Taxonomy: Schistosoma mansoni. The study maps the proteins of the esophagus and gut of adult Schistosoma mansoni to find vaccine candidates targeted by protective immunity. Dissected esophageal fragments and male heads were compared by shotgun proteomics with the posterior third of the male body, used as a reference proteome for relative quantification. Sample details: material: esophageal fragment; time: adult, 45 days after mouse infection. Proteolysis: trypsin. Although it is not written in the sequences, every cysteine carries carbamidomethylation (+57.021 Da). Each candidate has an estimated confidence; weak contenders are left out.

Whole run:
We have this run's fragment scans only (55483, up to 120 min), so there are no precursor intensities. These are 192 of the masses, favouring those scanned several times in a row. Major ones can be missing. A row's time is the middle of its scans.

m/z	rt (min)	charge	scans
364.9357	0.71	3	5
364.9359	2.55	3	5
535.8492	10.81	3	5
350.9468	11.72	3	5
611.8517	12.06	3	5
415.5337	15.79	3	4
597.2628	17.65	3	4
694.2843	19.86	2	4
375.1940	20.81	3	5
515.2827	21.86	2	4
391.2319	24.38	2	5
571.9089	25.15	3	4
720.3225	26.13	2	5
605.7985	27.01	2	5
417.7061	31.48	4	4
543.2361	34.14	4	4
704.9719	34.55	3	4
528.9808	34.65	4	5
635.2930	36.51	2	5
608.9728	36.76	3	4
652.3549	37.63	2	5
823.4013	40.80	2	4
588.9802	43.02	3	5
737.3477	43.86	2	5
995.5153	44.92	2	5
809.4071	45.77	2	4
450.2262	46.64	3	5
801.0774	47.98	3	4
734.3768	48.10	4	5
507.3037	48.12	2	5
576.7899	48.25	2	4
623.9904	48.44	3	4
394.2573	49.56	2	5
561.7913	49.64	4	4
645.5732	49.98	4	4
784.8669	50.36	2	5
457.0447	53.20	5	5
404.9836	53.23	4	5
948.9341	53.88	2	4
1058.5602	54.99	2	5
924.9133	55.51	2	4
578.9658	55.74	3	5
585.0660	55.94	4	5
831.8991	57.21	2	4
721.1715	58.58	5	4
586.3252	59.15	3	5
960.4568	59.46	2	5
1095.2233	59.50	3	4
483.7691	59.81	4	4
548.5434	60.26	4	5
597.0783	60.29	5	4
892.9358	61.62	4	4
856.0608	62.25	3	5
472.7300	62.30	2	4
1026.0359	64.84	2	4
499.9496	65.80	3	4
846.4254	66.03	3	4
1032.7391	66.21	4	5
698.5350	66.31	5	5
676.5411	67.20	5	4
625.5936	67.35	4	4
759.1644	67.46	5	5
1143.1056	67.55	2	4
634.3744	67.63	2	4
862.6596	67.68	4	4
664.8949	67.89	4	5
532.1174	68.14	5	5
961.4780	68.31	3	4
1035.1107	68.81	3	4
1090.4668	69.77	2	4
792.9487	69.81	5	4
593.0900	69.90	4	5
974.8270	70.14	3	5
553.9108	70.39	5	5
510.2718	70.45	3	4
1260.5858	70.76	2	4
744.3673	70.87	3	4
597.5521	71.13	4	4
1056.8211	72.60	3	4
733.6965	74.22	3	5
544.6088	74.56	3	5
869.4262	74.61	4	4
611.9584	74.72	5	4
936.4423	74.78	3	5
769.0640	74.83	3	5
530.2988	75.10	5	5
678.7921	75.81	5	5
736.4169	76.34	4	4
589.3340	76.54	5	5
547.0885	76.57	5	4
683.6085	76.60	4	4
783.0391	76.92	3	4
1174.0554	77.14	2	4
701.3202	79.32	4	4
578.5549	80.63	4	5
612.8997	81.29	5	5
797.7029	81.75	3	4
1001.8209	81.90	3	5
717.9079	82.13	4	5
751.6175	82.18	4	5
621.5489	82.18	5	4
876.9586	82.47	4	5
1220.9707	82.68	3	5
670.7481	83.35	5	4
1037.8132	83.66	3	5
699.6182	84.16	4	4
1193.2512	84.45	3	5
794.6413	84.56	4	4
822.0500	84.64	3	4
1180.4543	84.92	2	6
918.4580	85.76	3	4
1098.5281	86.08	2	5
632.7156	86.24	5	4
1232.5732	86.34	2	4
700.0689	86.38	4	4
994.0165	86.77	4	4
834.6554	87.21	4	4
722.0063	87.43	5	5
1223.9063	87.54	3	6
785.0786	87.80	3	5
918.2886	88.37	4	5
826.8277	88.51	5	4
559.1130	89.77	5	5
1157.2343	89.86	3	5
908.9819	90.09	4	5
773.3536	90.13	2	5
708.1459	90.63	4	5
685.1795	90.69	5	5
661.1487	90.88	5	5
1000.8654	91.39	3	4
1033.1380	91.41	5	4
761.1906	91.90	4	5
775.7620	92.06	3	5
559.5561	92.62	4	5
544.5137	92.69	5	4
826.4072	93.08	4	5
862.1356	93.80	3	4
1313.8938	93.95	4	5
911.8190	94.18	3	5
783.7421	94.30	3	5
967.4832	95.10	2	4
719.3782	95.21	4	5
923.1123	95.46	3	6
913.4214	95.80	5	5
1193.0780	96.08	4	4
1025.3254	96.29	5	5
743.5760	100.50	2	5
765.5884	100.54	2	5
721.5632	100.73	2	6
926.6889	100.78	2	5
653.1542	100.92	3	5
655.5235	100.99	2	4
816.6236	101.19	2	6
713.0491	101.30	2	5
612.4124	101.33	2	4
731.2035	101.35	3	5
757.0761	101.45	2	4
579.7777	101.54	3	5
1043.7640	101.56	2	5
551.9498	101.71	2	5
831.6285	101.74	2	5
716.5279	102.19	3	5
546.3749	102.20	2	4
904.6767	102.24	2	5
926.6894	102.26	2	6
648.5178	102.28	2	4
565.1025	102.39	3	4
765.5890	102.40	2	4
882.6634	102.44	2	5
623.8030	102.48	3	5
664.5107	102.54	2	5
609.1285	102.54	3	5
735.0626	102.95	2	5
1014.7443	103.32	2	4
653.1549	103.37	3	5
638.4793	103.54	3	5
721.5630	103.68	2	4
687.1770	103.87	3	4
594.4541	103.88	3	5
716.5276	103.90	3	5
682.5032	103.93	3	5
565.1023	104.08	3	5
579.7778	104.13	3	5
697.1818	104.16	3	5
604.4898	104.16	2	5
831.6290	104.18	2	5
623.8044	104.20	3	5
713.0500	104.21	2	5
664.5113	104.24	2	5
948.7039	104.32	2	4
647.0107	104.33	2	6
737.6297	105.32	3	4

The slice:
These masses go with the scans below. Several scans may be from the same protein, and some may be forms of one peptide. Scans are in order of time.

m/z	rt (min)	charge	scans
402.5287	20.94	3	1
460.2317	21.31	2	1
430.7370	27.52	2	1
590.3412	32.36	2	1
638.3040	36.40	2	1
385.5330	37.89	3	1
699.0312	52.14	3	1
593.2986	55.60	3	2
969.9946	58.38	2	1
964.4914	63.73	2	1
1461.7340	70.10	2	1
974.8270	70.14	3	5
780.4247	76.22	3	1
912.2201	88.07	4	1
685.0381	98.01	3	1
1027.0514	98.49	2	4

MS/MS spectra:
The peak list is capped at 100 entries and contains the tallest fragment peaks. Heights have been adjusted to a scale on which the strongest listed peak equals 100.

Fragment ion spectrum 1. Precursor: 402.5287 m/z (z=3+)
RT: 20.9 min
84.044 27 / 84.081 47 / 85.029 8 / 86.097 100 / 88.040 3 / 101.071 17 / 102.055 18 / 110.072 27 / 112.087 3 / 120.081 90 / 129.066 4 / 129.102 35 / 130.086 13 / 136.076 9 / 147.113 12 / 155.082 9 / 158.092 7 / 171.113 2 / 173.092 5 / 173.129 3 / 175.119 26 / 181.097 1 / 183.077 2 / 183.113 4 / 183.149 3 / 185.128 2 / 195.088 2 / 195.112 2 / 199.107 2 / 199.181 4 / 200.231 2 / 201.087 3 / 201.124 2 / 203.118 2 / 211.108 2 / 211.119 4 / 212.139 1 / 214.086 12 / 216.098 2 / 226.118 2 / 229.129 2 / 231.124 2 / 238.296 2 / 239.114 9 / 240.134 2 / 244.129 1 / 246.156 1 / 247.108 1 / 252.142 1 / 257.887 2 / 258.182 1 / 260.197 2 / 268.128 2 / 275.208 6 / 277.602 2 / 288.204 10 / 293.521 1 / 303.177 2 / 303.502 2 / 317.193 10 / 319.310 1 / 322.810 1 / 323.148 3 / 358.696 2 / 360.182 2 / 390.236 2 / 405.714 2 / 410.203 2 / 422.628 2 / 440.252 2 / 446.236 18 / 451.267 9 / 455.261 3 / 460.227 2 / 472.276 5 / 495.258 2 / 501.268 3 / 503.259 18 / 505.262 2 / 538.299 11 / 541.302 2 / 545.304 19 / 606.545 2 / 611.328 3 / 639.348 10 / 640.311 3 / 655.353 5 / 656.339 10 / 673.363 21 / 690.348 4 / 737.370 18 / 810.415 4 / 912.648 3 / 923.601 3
Sequences that fit:
1. FM[Oxidation]THQVEAAR 99%
Labelled peaks:
y1	175.119
y2	246.156
y3	317.193
y4	446.236
y5	545.304
y6	673.363
y7	810.415
y7^2+	405.714
y1-NH3	158.092
y2-NH3	229.129
y6-H2O	655.353
y6-NH3	656.339
imm(E-H2O)	84.044
imm(Q)	101.071
imm(E)	102.055
imm(H)	110.072
imm(R-NH3)	112.087
imm(F)	120.081

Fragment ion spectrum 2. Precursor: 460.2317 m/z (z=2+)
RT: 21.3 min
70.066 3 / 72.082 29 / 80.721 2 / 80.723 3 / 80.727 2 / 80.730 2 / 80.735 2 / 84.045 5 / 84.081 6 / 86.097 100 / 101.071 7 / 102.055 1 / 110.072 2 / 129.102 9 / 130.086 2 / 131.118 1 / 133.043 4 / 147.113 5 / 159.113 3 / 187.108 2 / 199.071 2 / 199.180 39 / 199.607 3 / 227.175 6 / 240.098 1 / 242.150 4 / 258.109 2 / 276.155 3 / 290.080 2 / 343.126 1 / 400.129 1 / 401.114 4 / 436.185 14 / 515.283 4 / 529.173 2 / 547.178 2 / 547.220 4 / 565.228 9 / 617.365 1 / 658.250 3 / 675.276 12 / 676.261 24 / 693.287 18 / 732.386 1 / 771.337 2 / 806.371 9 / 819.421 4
Sequences that fit:
1. LLQECEK 99%
Labelled peaks:
y1	147.113
y2	276.155
y3	436.185
y4	565.228
y5	693.287
y6	806.371
b2	227.175
y1-H2O	129.102
y1-NH3	130.086
y4-H2O	547.220
y5-H2O	675.276
y5-NH3	676.261
a2	199.180
internal QE-H2O	240.098
internal LQ	242.150
internal QE	258.109
internal EC	290.080
internal QECE	547.178
imm(E-H2O)	84.045
imm(K-NH3)	84.081
imm(L/I)	86.097
imm(Q)	101.071
imm(E)	102.055
imm(C(cam))	133.043

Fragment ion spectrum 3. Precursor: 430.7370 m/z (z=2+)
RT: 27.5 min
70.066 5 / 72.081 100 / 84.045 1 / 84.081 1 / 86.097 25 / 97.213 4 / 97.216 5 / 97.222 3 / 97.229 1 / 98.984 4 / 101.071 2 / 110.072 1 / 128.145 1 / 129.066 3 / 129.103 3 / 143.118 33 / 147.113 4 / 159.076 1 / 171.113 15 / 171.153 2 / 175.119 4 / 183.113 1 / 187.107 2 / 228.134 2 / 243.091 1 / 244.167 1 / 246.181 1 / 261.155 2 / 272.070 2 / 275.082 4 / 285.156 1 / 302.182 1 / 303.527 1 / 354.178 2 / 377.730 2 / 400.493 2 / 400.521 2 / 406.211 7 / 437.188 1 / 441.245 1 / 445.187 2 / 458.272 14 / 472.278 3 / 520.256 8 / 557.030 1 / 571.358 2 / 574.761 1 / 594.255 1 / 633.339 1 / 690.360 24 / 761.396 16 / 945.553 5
Sequences that fit:
1. VAGLNCVK 99%
Labelled peaks:
y1	147.113
y2	246.181
y3	406.211
y4	520.256
y5	633.339
y6	690.360
y7	761.396
b2	171.113
b3	228.134
y1-H2O	129.103
a2	143.118
internal AG-CO	101.071
internal AG	129.066
internal NC	275.082
internal GLN	285.156
internal GLNC	445.187
imm(V)	72.081
imm(K-NH3)	84.081
imm(L/I)	86.097

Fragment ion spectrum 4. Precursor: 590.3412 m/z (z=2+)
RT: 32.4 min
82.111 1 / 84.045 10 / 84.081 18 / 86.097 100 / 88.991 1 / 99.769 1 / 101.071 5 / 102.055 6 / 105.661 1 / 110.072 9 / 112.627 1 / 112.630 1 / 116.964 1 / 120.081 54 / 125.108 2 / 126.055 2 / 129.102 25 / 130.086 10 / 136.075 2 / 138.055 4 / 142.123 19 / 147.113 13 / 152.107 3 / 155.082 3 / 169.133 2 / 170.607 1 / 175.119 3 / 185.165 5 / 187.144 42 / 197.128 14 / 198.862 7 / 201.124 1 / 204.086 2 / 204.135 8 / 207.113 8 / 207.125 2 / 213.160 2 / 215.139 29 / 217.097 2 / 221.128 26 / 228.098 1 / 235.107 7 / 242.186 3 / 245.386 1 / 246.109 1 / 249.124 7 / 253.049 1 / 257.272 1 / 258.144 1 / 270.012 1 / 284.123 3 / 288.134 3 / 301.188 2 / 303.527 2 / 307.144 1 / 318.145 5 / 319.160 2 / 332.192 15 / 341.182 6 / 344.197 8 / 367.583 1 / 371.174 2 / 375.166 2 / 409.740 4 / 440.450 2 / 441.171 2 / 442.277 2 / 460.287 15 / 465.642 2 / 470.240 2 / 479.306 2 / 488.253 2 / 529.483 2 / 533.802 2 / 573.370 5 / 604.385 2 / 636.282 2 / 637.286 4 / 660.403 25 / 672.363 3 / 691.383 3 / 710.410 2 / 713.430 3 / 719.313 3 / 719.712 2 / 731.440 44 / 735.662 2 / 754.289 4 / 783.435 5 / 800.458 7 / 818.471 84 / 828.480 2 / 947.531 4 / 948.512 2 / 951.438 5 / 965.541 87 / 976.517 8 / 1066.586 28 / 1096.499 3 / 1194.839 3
Sequences that fit:
1. ITFSASLKGQK 99%
Labelled peaks:
y1	147.113
y3	332.192
y4	460.287
y5	573.370
y6	660.403
y7	731.440
y8	818.471
y8^2+	409.740
y9	965.541
y10	1066.586
y10^2+	533.802
b2	215.139
y1-H2O	129.102
y1-NH3	130.086
y2-NH3	258.144
y4-H2O	442.277
y7-H2O	713.430
y8-H2O	800.458
y9-H2O	947.531
y9-NH3	948.512
b2-H2O	197.128
b3-H2O	344.197
a2	187.144
internal SL	201.124
internal FS-CO	207.113
internal FS-H2O	217.097
internal TF-CO	221.128
internal SAS-H2O	228.098
internal FS	235.107
internal LK	242.186
internal SAS	246.109
internal TF	249.124
imm(Q-NH3)	84.045
imm(K-NH3)	84.081
imm(L/I)	86.097
imm(Q)	101.071
imm(F)	120.081

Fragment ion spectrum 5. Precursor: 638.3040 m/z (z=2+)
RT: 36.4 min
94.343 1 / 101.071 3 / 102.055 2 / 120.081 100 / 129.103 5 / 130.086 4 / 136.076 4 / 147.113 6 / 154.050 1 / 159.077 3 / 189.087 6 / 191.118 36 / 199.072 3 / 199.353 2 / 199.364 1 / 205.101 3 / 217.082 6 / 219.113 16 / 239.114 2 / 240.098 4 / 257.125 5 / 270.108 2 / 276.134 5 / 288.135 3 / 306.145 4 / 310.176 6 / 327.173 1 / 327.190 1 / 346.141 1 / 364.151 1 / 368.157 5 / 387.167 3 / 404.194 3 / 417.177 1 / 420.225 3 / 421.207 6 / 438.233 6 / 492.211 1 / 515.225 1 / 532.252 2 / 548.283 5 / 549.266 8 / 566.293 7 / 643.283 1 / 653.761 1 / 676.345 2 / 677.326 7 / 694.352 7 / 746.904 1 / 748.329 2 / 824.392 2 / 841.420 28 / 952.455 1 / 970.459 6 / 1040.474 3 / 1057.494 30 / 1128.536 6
Sequences that fit:
1. FASEFQQQYK 99%
Labelled peaks:
y1	147.113
y2	310.176
y3	438.233
y4	566.293
y5	694.352
y6	841.420
y7	970.459
y8	1057.494
y9	1128.536
b2	219.113
b3	306.145
y1-H2O	129.103
y1-NH3	130.086
y3-H2O	420.225
y4-H2O	548.283
y4-NH3	549.266
y5-NH3	677.326
y6-NH3	824.392
y7-H2O	952.455
y8-NH3	1040.474
b3-H2O	288.135
b4-H2O	417.177
a2	191.118
internal AS	159.077
internal SE-CO	189.087
internal SE-H2O	199.072
internal SE	217.082
internal QQ	257.125
internal FQ	276.134
internal SEF-H2O	346.141
internal SEF	364.151
internal FQQ	404.194
internal SEFQ	492.211
internal FQQQ	532.252
imm(Q)	101.071
imm(E)	102.055
imm(F)	120.081
imm(Y)	136.076

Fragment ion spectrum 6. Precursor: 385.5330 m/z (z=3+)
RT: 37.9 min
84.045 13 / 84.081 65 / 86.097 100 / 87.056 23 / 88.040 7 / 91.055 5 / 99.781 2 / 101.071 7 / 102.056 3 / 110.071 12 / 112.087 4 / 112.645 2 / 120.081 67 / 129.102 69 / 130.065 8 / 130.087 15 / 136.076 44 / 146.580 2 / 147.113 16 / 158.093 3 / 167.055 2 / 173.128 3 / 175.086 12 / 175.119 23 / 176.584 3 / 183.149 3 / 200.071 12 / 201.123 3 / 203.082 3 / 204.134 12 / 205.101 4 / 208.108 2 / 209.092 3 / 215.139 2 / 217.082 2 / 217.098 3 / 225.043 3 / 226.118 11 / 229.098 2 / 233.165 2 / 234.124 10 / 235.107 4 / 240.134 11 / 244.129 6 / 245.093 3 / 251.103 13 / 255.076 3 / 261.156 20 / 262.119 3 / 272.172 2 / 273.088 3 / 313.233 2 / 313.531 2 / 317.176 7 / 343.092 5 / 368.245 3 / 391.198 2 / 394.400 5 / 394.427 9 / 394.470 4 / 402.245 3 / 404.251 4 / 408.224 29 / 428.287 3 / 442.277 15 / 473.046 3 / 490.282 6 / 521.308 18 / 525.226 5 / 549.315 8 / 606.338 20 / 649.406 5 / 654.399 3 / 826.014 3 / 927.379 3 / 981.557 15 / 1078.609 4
Sequences that fit:
1. NFDEKLFNK 99%
Labelled peaks:
y1	147.113
y2	261.156
y3	408.224
y4	521.308
y5	649.406
b2	262.119
y1-H2O	129.102
y1-NH3	130.087
y2-NH3	244.129
y3-NH3	391.198
b2-NH3	245.093
a1	87.056
a2	234.124
imm(E-H2O)	84.045
imm(K-NH3)	84.081
imm(L/I)	86.097
imm(D)	88.040
imm(E)	102.056
imm(F)	120.081

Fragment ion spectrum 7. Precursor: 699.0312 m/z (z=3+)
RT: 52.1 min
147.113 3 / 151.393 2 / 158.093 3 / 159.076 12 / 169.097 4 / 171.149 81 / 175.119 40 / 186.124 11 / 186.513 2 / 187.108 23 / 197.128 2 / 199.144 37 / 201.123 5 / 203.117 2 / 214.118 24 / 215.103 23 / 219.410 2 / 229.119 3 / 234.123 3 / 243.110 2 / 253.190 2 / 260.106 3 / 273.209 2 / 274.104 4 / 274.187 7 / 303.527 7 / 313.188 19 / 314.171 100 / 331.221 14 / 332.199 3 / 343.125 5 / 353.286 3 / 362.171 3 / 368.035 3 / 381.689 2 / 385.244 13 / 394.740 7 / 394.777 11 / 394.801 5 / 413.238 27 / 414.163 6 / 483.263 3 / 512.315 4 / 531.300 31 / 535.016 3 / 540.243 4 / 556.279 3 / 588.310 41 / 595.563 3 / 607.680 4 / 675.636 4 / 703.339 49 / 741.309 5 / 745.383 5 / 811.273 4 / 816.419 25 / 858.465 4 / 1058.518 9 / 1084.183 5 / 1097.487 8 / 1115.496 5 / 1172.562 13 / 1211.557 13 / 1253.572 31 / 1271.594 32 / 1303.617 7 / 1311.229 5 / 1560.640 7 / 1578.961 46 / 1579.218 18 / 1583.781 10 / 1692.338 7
Sequences that fit:
1. VVDVVVNVPTYYTDAERR 90%
Labelled peaks:
y1	175.119
y2	331.221
y4	531.300
y10	1271.594
y13	1583.781
b2	199.144
b3	314.171
b4	413.238
y1-NH3	158.093
a2	171.149
a4	385.244
internal VN-CO	186.124
internal VD-CO	187.108
internal VP	197.128
internal VN	214.118
internal VD	215.103
internal VVN	313.188
internal PTY	362.171
internal PTYYTD	741.309

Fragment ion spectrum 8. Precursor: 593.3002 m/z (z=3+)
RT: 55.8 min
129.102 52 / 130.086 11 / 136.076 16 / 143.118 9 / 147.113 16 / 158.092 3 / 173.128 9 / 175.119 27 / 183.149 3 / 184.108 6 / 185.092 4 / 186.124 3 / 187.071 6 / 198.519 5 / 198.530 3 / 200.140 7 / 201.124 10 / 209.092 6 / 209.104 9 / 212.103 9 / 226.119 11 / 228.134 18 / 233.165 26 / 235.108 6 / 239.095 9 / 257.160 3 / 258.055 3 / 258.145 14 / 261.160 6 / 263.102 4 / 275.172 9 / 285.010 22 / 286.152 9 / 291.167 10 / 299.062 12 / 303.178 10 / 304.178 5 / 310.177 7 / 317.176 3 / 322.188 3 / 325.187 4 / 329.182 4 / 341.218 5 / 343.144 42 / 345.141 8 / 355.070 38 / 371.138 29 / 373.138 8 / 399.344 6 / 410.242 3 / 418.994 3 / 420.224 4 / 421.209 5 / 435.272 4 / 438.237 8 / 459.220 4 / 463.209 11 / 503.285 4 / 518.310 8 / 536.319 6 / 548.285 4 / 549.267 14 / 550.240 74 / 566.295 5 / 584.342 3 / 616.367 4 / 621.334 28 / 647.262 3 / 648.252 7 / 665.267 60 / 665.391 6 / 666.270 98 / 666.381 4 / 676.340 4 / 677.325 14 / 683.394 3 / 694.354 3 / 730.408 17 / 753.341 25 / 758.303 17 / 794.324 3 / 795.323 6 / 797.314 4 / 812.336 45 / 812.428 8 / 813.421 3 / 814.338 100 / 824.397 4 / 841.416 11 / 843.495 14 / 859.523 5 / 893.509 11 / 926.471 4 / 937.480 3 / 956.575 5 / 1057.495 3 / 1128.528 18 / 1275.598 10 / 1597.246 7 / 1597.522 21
Against scan 5, this peptide measures about 502.29 Da heavier. The peaks in common include scan 5's y1, y2, y3, y4, y5, y6, y8 and y9.
Sequences that fit:
1. LFNKFASEFQQQYK 90%
Labelled peaks:
y1	147.113
y2	310.177
y3	438.237
y4	566.295
y5	694.354
y6	841.416
y6^2+	421.209
y8	1057.495
y9	1128.528
y10	1275.598
b2	261.160
b8	937.480
y1-H2O	129.102
y1-NH3	130.086
y3-H2O	420.224
y4-H2O	548.285
y4-NH3	549.267
y5-NH3	677.325
y6-NH3	824.397
b5-NH3^2+	317.176
a2	233.165
imm(Y)	136.076
Further peaks fit a co-eluting peptide: HAIITFENVGEEFSGK [z=3] - b2 209.104, y3 291.167, b3 322.188, b4 435.272, b5 536.319, y7 753.341, b7 812.428, b8 926.471

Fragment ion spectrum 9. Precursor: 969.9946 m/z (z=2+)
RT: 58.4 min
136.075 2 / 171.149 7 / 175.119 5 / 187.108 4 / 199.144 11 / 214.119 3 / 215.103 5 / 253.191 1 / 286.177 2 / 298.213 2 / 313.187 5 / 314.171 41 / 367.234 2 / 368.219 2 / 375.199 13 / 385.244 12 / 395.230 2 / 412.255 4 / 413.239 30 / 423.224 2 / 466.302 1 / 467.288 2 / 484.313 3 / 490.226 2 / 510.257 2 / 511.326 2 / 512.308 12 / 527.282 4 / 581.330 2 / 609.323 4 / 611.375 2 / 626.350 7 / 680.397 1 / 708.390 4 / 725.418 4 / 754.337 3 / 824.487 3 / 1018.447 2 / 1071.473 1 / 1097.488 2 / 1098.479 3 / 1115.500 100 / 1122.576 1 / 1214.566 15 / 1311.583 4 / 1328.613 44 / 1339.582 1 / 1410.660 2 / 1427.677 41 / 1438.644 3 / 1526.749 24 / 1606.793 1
Relative to scan 7, this peptide measures about 156.10 Da lighter. Recurring here: scan 7's b2, b3, b4 and y1. Shifted by that mass: scan 7's y4 to 375.199 (y3 here), y10 to 1115.500 (y9 here), y13 to 1427.677 (y12 here).
Sequences that fit:
1. VVDVVVNVPTYYTDAER 99%
Labelled peaks:
y1	175.119
y3	375.199
y4	490.226
y6	754.337
y8	1018.447
y9	1115.500
y10	1214.566
y11	1328.613
y12	1427.677
y13	1526.749
b2	199.144
b3	314.171
b4	413.239
b5	512.308
b6	611.375
b7	725.418
b8	824.487
y9-H2O	1097.488
y9-NH3	1098.479
y11-NH3	1311.583
y12-NH3	1410.660
b4-H2O	395.230
b7-NH3	708.390
a2	171.149
a3	286.177
a4	385.244
a5	484.313
internal VD-CO	187.108
internal VN	214.119
internal VD	215.103
internal VVV	298.213
internal VVN	313.187
internal VVVN	412.255
imm(Y)	136.075

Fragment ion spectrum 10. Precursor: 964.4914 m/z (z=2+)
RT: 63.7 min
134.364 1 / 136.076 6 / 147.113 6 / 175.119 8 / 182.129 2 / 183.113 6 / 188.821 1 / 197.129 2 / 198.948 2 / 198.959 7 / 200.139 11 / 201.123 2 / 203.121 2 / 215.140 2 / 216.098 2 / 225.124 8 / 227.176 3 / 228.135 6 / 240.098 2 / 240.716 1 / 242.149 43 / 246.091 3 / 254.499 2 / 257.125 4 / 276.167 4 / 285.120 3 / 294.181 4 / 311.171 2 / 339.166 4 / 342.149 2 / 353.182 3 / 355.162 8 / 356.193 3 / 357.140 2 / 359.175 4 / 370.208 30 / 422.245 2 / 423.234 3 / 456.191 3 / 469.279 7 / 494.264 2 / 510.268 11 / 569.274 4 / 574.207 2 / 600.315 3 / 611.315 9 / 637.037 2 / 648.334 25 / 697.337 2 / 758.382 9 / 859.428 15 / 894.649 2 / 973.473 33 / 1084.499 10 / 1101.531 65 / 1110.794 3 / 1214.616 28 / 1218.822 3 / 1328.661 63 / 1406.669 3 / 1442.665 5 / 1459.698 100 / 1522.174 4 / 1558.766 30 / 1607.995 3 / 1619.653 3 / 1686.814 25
Sequences that fit:
1. LQQVMNIQNTFTSFTR 99%
Labelled peaks:
y1	175.119
y2	276.167
y3	423.234
y4	510.268
y5	611.315
y6	758.382
y7	859.428
y8	973.473
y9	1101.531
y10	1214.616
y11	1328.661
y12	1459.698
y13	1558.766
y14	1686.814
b2	242.149
b3	370.208
b4	469.279
b5	600.315
y9-NH3	1084.499
y12-NH3	1442.665
b2-NH3	225.124
b3-NH3	353.182
b6-NH3	697.337
internal QV-CO	200.139
internal NT	216.098
internal QV	228.135
internal MN	246.091
internal QQ	257.125
internal QQV	356.193
internal QVM	359.175

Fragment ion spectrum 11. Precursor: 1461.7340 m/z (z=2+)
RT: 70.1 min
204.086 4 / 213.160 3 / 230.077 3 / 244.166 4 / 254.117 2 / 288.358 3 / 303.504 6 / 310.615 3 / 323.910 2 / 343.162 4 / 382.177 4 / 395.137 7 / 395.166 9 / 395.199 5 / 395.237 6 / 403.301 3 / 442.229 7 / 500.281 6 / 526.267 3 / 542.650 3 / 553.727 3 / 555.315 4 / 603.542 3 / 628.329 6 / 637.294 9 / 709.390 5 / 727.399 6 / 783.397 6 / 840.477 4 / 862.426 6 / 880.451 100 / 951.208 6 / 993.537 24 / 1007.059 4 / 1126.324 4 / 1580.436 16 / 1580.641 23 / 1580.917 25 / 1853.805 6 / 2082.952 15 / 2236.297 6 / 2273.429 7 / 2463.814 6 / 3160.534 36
Sequences that fit:
1. LVNDITAIGTAYGFYNTDLPPADQQPK 90%
Labelled peaks:
y2	244.166
y4	500.281
y7	783.397
y8	880.451
y9	993.537
y19	2082.952
b2	213.160
b4	442.229
b5	555.315
b7	727.399
b8	840.477
b7-H2O	709.390
internal ND	230.077
internal NDI	343.162
internal PPADQQ	637.294

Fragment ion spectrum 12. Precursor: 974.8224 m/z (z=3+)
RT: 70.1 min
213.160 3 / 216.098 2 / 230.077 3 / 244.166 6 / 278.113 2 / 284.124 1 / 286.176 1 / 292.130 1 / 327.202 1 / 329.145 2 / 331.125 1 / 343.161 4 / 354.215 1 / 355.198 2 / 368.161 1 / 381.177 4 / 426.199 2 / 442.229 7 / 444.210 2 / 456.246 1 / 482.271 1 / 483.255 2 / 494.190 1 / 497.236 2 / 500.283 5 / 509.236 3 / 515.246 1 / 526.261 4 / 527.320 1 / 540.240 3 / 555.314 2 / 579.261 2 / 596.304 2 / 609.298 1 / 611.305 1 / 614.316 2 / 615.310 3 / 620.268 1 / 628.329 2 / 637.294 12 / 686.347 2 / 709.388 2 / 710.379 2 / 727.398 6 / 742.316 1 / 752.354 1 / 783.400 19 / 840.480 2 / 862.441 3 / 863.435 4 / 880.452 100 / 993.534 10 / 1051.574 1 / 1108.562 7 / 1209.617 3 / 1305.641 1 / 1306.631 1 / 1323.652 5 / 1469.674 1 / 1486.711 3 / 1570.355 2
The same neutral mass as scan 11, in a different charge state and at about the same time. The peaks in common include that scan's b5, b7, b8, y2, y4, y7, y8 and y9.
Sequences that fit:
1. LVNDITAIGTAYGFYNTDLPPADQQPK 99%
Labelled peaks:
y2	244.166
y4	500.283
y5	615.310
y6	686.347
y7	783.400
y8	880.452
y9	993.534
y10	1108.562
y11	1209.617
y12	1323.652
y13	1486.711
b2	213.160
b3	327.202
b4	442.229
b5	555.314
b7	727.398
b8	840.480
y3-H2O	354.215
y3-NH3	355.198
y4-H2O	482.271
y4-NH3	483.255
y8-H2O	862.441
y11-H2O^2+	596.304
y12-H2O	1305.641
y12-NH3	1306.631
b7-H2O	709.388
b11-H2O	1051.574
a5	527.320
internal NT	216.098
internal ND	230.077
internal YN	278.113
internal PAD	284.124
internal ITA	286.176
internal AYG	292.130
internal VND	329.145
internal NTD	331.125
internal NDI	343.161
internal YGF	368.161
internal PPAD	381.177
internal NDIT	444.210
internal YNTD	494.190
internal PPADQ	509.236
internal PADQQ	540.240
internal PPADQQ	637.294

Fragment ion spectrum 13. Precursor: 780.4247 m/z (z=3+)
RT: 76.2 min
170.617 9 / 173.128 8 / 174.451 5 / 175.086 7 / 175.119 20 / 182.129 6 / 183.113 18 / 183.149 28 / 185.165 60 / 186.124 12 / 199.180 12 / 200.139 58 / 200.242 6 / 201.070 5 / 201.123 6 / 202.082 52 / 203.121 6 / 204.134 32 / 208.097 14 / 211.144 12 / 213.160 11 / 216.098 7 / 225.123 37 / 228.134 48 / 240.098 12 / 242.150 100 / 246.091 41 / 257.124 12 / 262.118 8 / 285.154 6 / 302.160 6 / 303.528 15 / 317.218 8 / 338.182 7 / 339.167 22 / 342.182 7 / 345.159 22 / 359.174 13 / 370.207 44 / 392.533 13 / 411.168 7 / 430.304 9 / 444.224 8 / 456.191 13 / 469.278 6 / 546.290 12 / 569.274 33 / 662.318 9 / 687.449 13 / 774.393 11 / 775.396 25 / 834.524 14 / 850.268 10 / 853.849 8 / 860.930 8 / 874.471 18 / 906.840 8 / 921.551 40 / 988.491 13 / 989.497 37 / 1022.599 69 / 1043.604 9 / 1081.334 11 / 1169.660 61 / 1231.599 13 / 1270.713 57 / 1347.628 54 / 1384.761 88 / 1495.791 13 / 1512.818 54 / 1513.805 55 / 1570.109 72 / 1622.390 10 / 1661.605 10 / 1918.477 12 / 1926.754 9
Against scan 10, this peptide measures about 411.28 Da heavier. Recurring here: that scan's b2, b3 and b4. Moved by the same mass: that scan's y2 to 687.449 (y6 here), y3 to 834.524 (y7 here), y4 to 921.551 (y8 here), y5 to 1022.599 (y9 here), y6 to 1169.660 (y10 here).
Sequences that fit:
1. LQQVMNIQNTFTSFTRLLGK 99%
Labelled peaks:
y2	204.134
y3	317.218
y4	430.304
y6	687.449
y7	834.524
y8	921.551
y9	1022.599
y10	1169.660
y11	1270.713
y12	1384.761
y13	1512.818
b2	242.150
b3	370.207
b4	469.278
y2-H2O	186.124
y13-NH3	1495.791
b2-NH3	225.123
internal VMN	345.159
internal QVM	359.174

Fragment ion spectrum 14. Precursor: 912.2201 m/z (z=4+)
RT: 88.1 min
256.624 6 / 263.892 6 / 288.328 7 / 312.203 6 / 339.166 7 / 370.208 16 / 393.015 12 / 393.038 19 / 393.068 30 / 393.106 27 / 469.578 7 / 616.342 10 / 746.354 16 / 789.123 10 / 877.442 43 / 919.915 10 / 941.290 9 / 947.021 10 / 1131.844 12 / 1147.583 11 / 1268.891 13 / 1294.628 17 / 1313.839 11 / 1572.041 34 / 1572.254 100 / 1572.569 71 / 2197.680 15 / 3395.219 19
Sequences that fit:
1. LQQVMNIQNTFTSFTRLLGKCLSDFSVVNER 60%
Labelled peaks:
y5	616.342
y16^2+	947.021
b3	370.208
y10-H2O	1147.583

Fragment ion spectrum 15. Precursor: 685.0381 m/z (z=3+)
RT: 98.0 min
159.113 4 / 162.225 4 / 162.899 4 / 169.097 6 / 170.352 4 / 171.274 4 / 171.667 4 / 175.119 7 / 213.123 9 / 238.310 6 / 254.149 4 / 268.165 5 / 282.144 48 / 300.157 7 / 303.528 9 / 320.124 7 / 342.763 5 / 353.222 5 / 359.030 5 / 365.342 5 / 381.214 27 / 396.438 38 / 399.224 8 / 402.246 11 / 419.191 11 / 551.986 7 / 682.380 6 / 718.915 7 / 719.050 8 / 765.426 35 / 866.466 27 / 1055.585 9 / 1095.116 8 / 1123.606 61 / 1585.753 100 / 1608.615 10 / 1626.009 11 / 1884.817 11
Sequences that fit:
1. [Acetyl]-AVSVVGFDIGSLTSYIGVAR 90%
Labelled peaks:
y1	175.119
y4	402.246
y7	765.426
y8	866.466
y11	1123.606
b2	213.123
b3	300.157
b4	399.224
b3-H2O	282.144
b4-H2O	381.214
internal GFD	320.124
internal VGFD	419.191

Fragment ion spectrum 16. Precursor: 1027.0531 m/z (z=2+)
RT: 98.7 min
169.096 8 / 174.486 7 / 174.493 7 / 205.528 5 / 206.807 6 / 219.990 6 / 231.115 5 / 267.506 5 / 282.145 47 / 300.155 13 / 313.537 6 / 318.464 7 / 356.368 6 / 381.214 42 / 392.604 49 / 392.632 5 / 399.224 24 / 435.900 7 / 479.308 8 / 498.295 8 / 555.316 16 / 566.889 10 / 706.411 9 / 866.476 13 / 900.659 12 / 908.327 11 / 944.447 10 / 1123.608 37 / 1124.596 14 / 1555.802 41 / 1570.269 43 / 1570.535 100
The same neutral mass as scan 15, at another charge. The peaks in common include scan 15's b3, b4, y8 and y11.
Sequences that fit:
1. [Acetyl]-AVSVVGFDIGSLTSYIGVAR 90%
Labelled peaks:
y8	866.476
y11	1123.608
y15	1555.802
b3	300.155
b4	399.224
b5	498.295
b6	555.316
b3-H2O	282.145
b4-H2O	381.214

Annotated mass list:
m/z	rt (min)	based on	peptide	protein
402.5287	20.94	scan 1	FM[Oxidation]THQVEAAR	Heat shock protein 70 (Hsp70)-4, putative (C4QFX9)
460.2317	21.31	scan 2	LLQECEK	Heat shock protein 70 (Hsp70)-4, putative (C4QFX9)
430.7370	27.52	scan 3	VAGLNCVK	Heat shock protein 70 (Hsp70)-4, putative (C4QFX9)
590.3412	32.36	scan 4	ITFSASLKGQK	Heat shock protein 70 (Hsp70)-4, putative (C4QFX9)
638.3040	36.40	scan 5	FASEFQQQYK	Heat shock protein 70 (Hsp70)-4, putative (C4QFX9)
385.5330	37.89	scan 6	NFDEKLFNK	Heat shock protein 70 (Hsp70)-4, putative (C4QFX9)
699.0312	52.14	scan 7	VVDVVVNVPTYYTDAERR	Heat shock protein 70 (Hsp70)-4, putative (C4QFX9)
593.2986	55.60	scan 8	LFNKFASEFQQQYK	Heat shock protein 70 (Hsp70)-4, putative (C4QFX9)
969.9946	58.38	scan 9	VVDVVVNVPTYYTDAER	Heat shock protein 70 (Hsp70)-4, putative (C4QFX9)
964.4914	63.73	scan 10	LQQVMNIQNTFTSFTR	Heat shock protein 70 (Hsp70)-4, putative (C4QFX9)
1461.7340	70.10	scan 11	LVNDITAIGTAYGFYNTDLPPADQQPK	Heat shock protein 70 (Hsp70)-4, putative (C4QFX9)
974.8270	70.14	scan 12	LVNDITAIGTAYGFYNTDLPPADQQPK	Heat shock protein 70 (Hsp70)-4, putative (C4QFX9)
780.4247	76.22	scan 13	LQQVMNIQNTFTSFTRLLGK	Heat shock protein 70 (Hsp70)-4, putative (C4QFX9)
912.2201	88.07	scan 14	LQQVMNIQNTFTSFTRLLGKCLSDFSVVNER (uncertain)	Heat shock protein 70 (Hsp70)-4, putative (C4QFX9), if the peptide is right
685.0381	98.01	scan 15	[Acetyl]-AVSVVGFDIGSLTSYIGVAR	Heat shock protein 70 (Hsp70)-4, putative (C4QFX9)
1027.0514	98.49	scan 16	[Acetyl]-AVSVVGFDIGSLTSYIGVAR	Heat shock protein 70 (Hsp70)-4, putative (C4QFX9)

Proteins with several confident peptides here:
- Scans 1, 2, 3, 4, 5, 6, 7, 8, 9, 10, 11, 12, 13, 15 and 16: 13 peptides of Heat shock protein 70 (Hsp70)-4, putative (C4QFX9). These scans cover residues 2-21, 56-75, 88-97, 101-111, 139-156, 164-198, 237-255 and 268-274 of its 847 residues. Scan 14 may belong here too.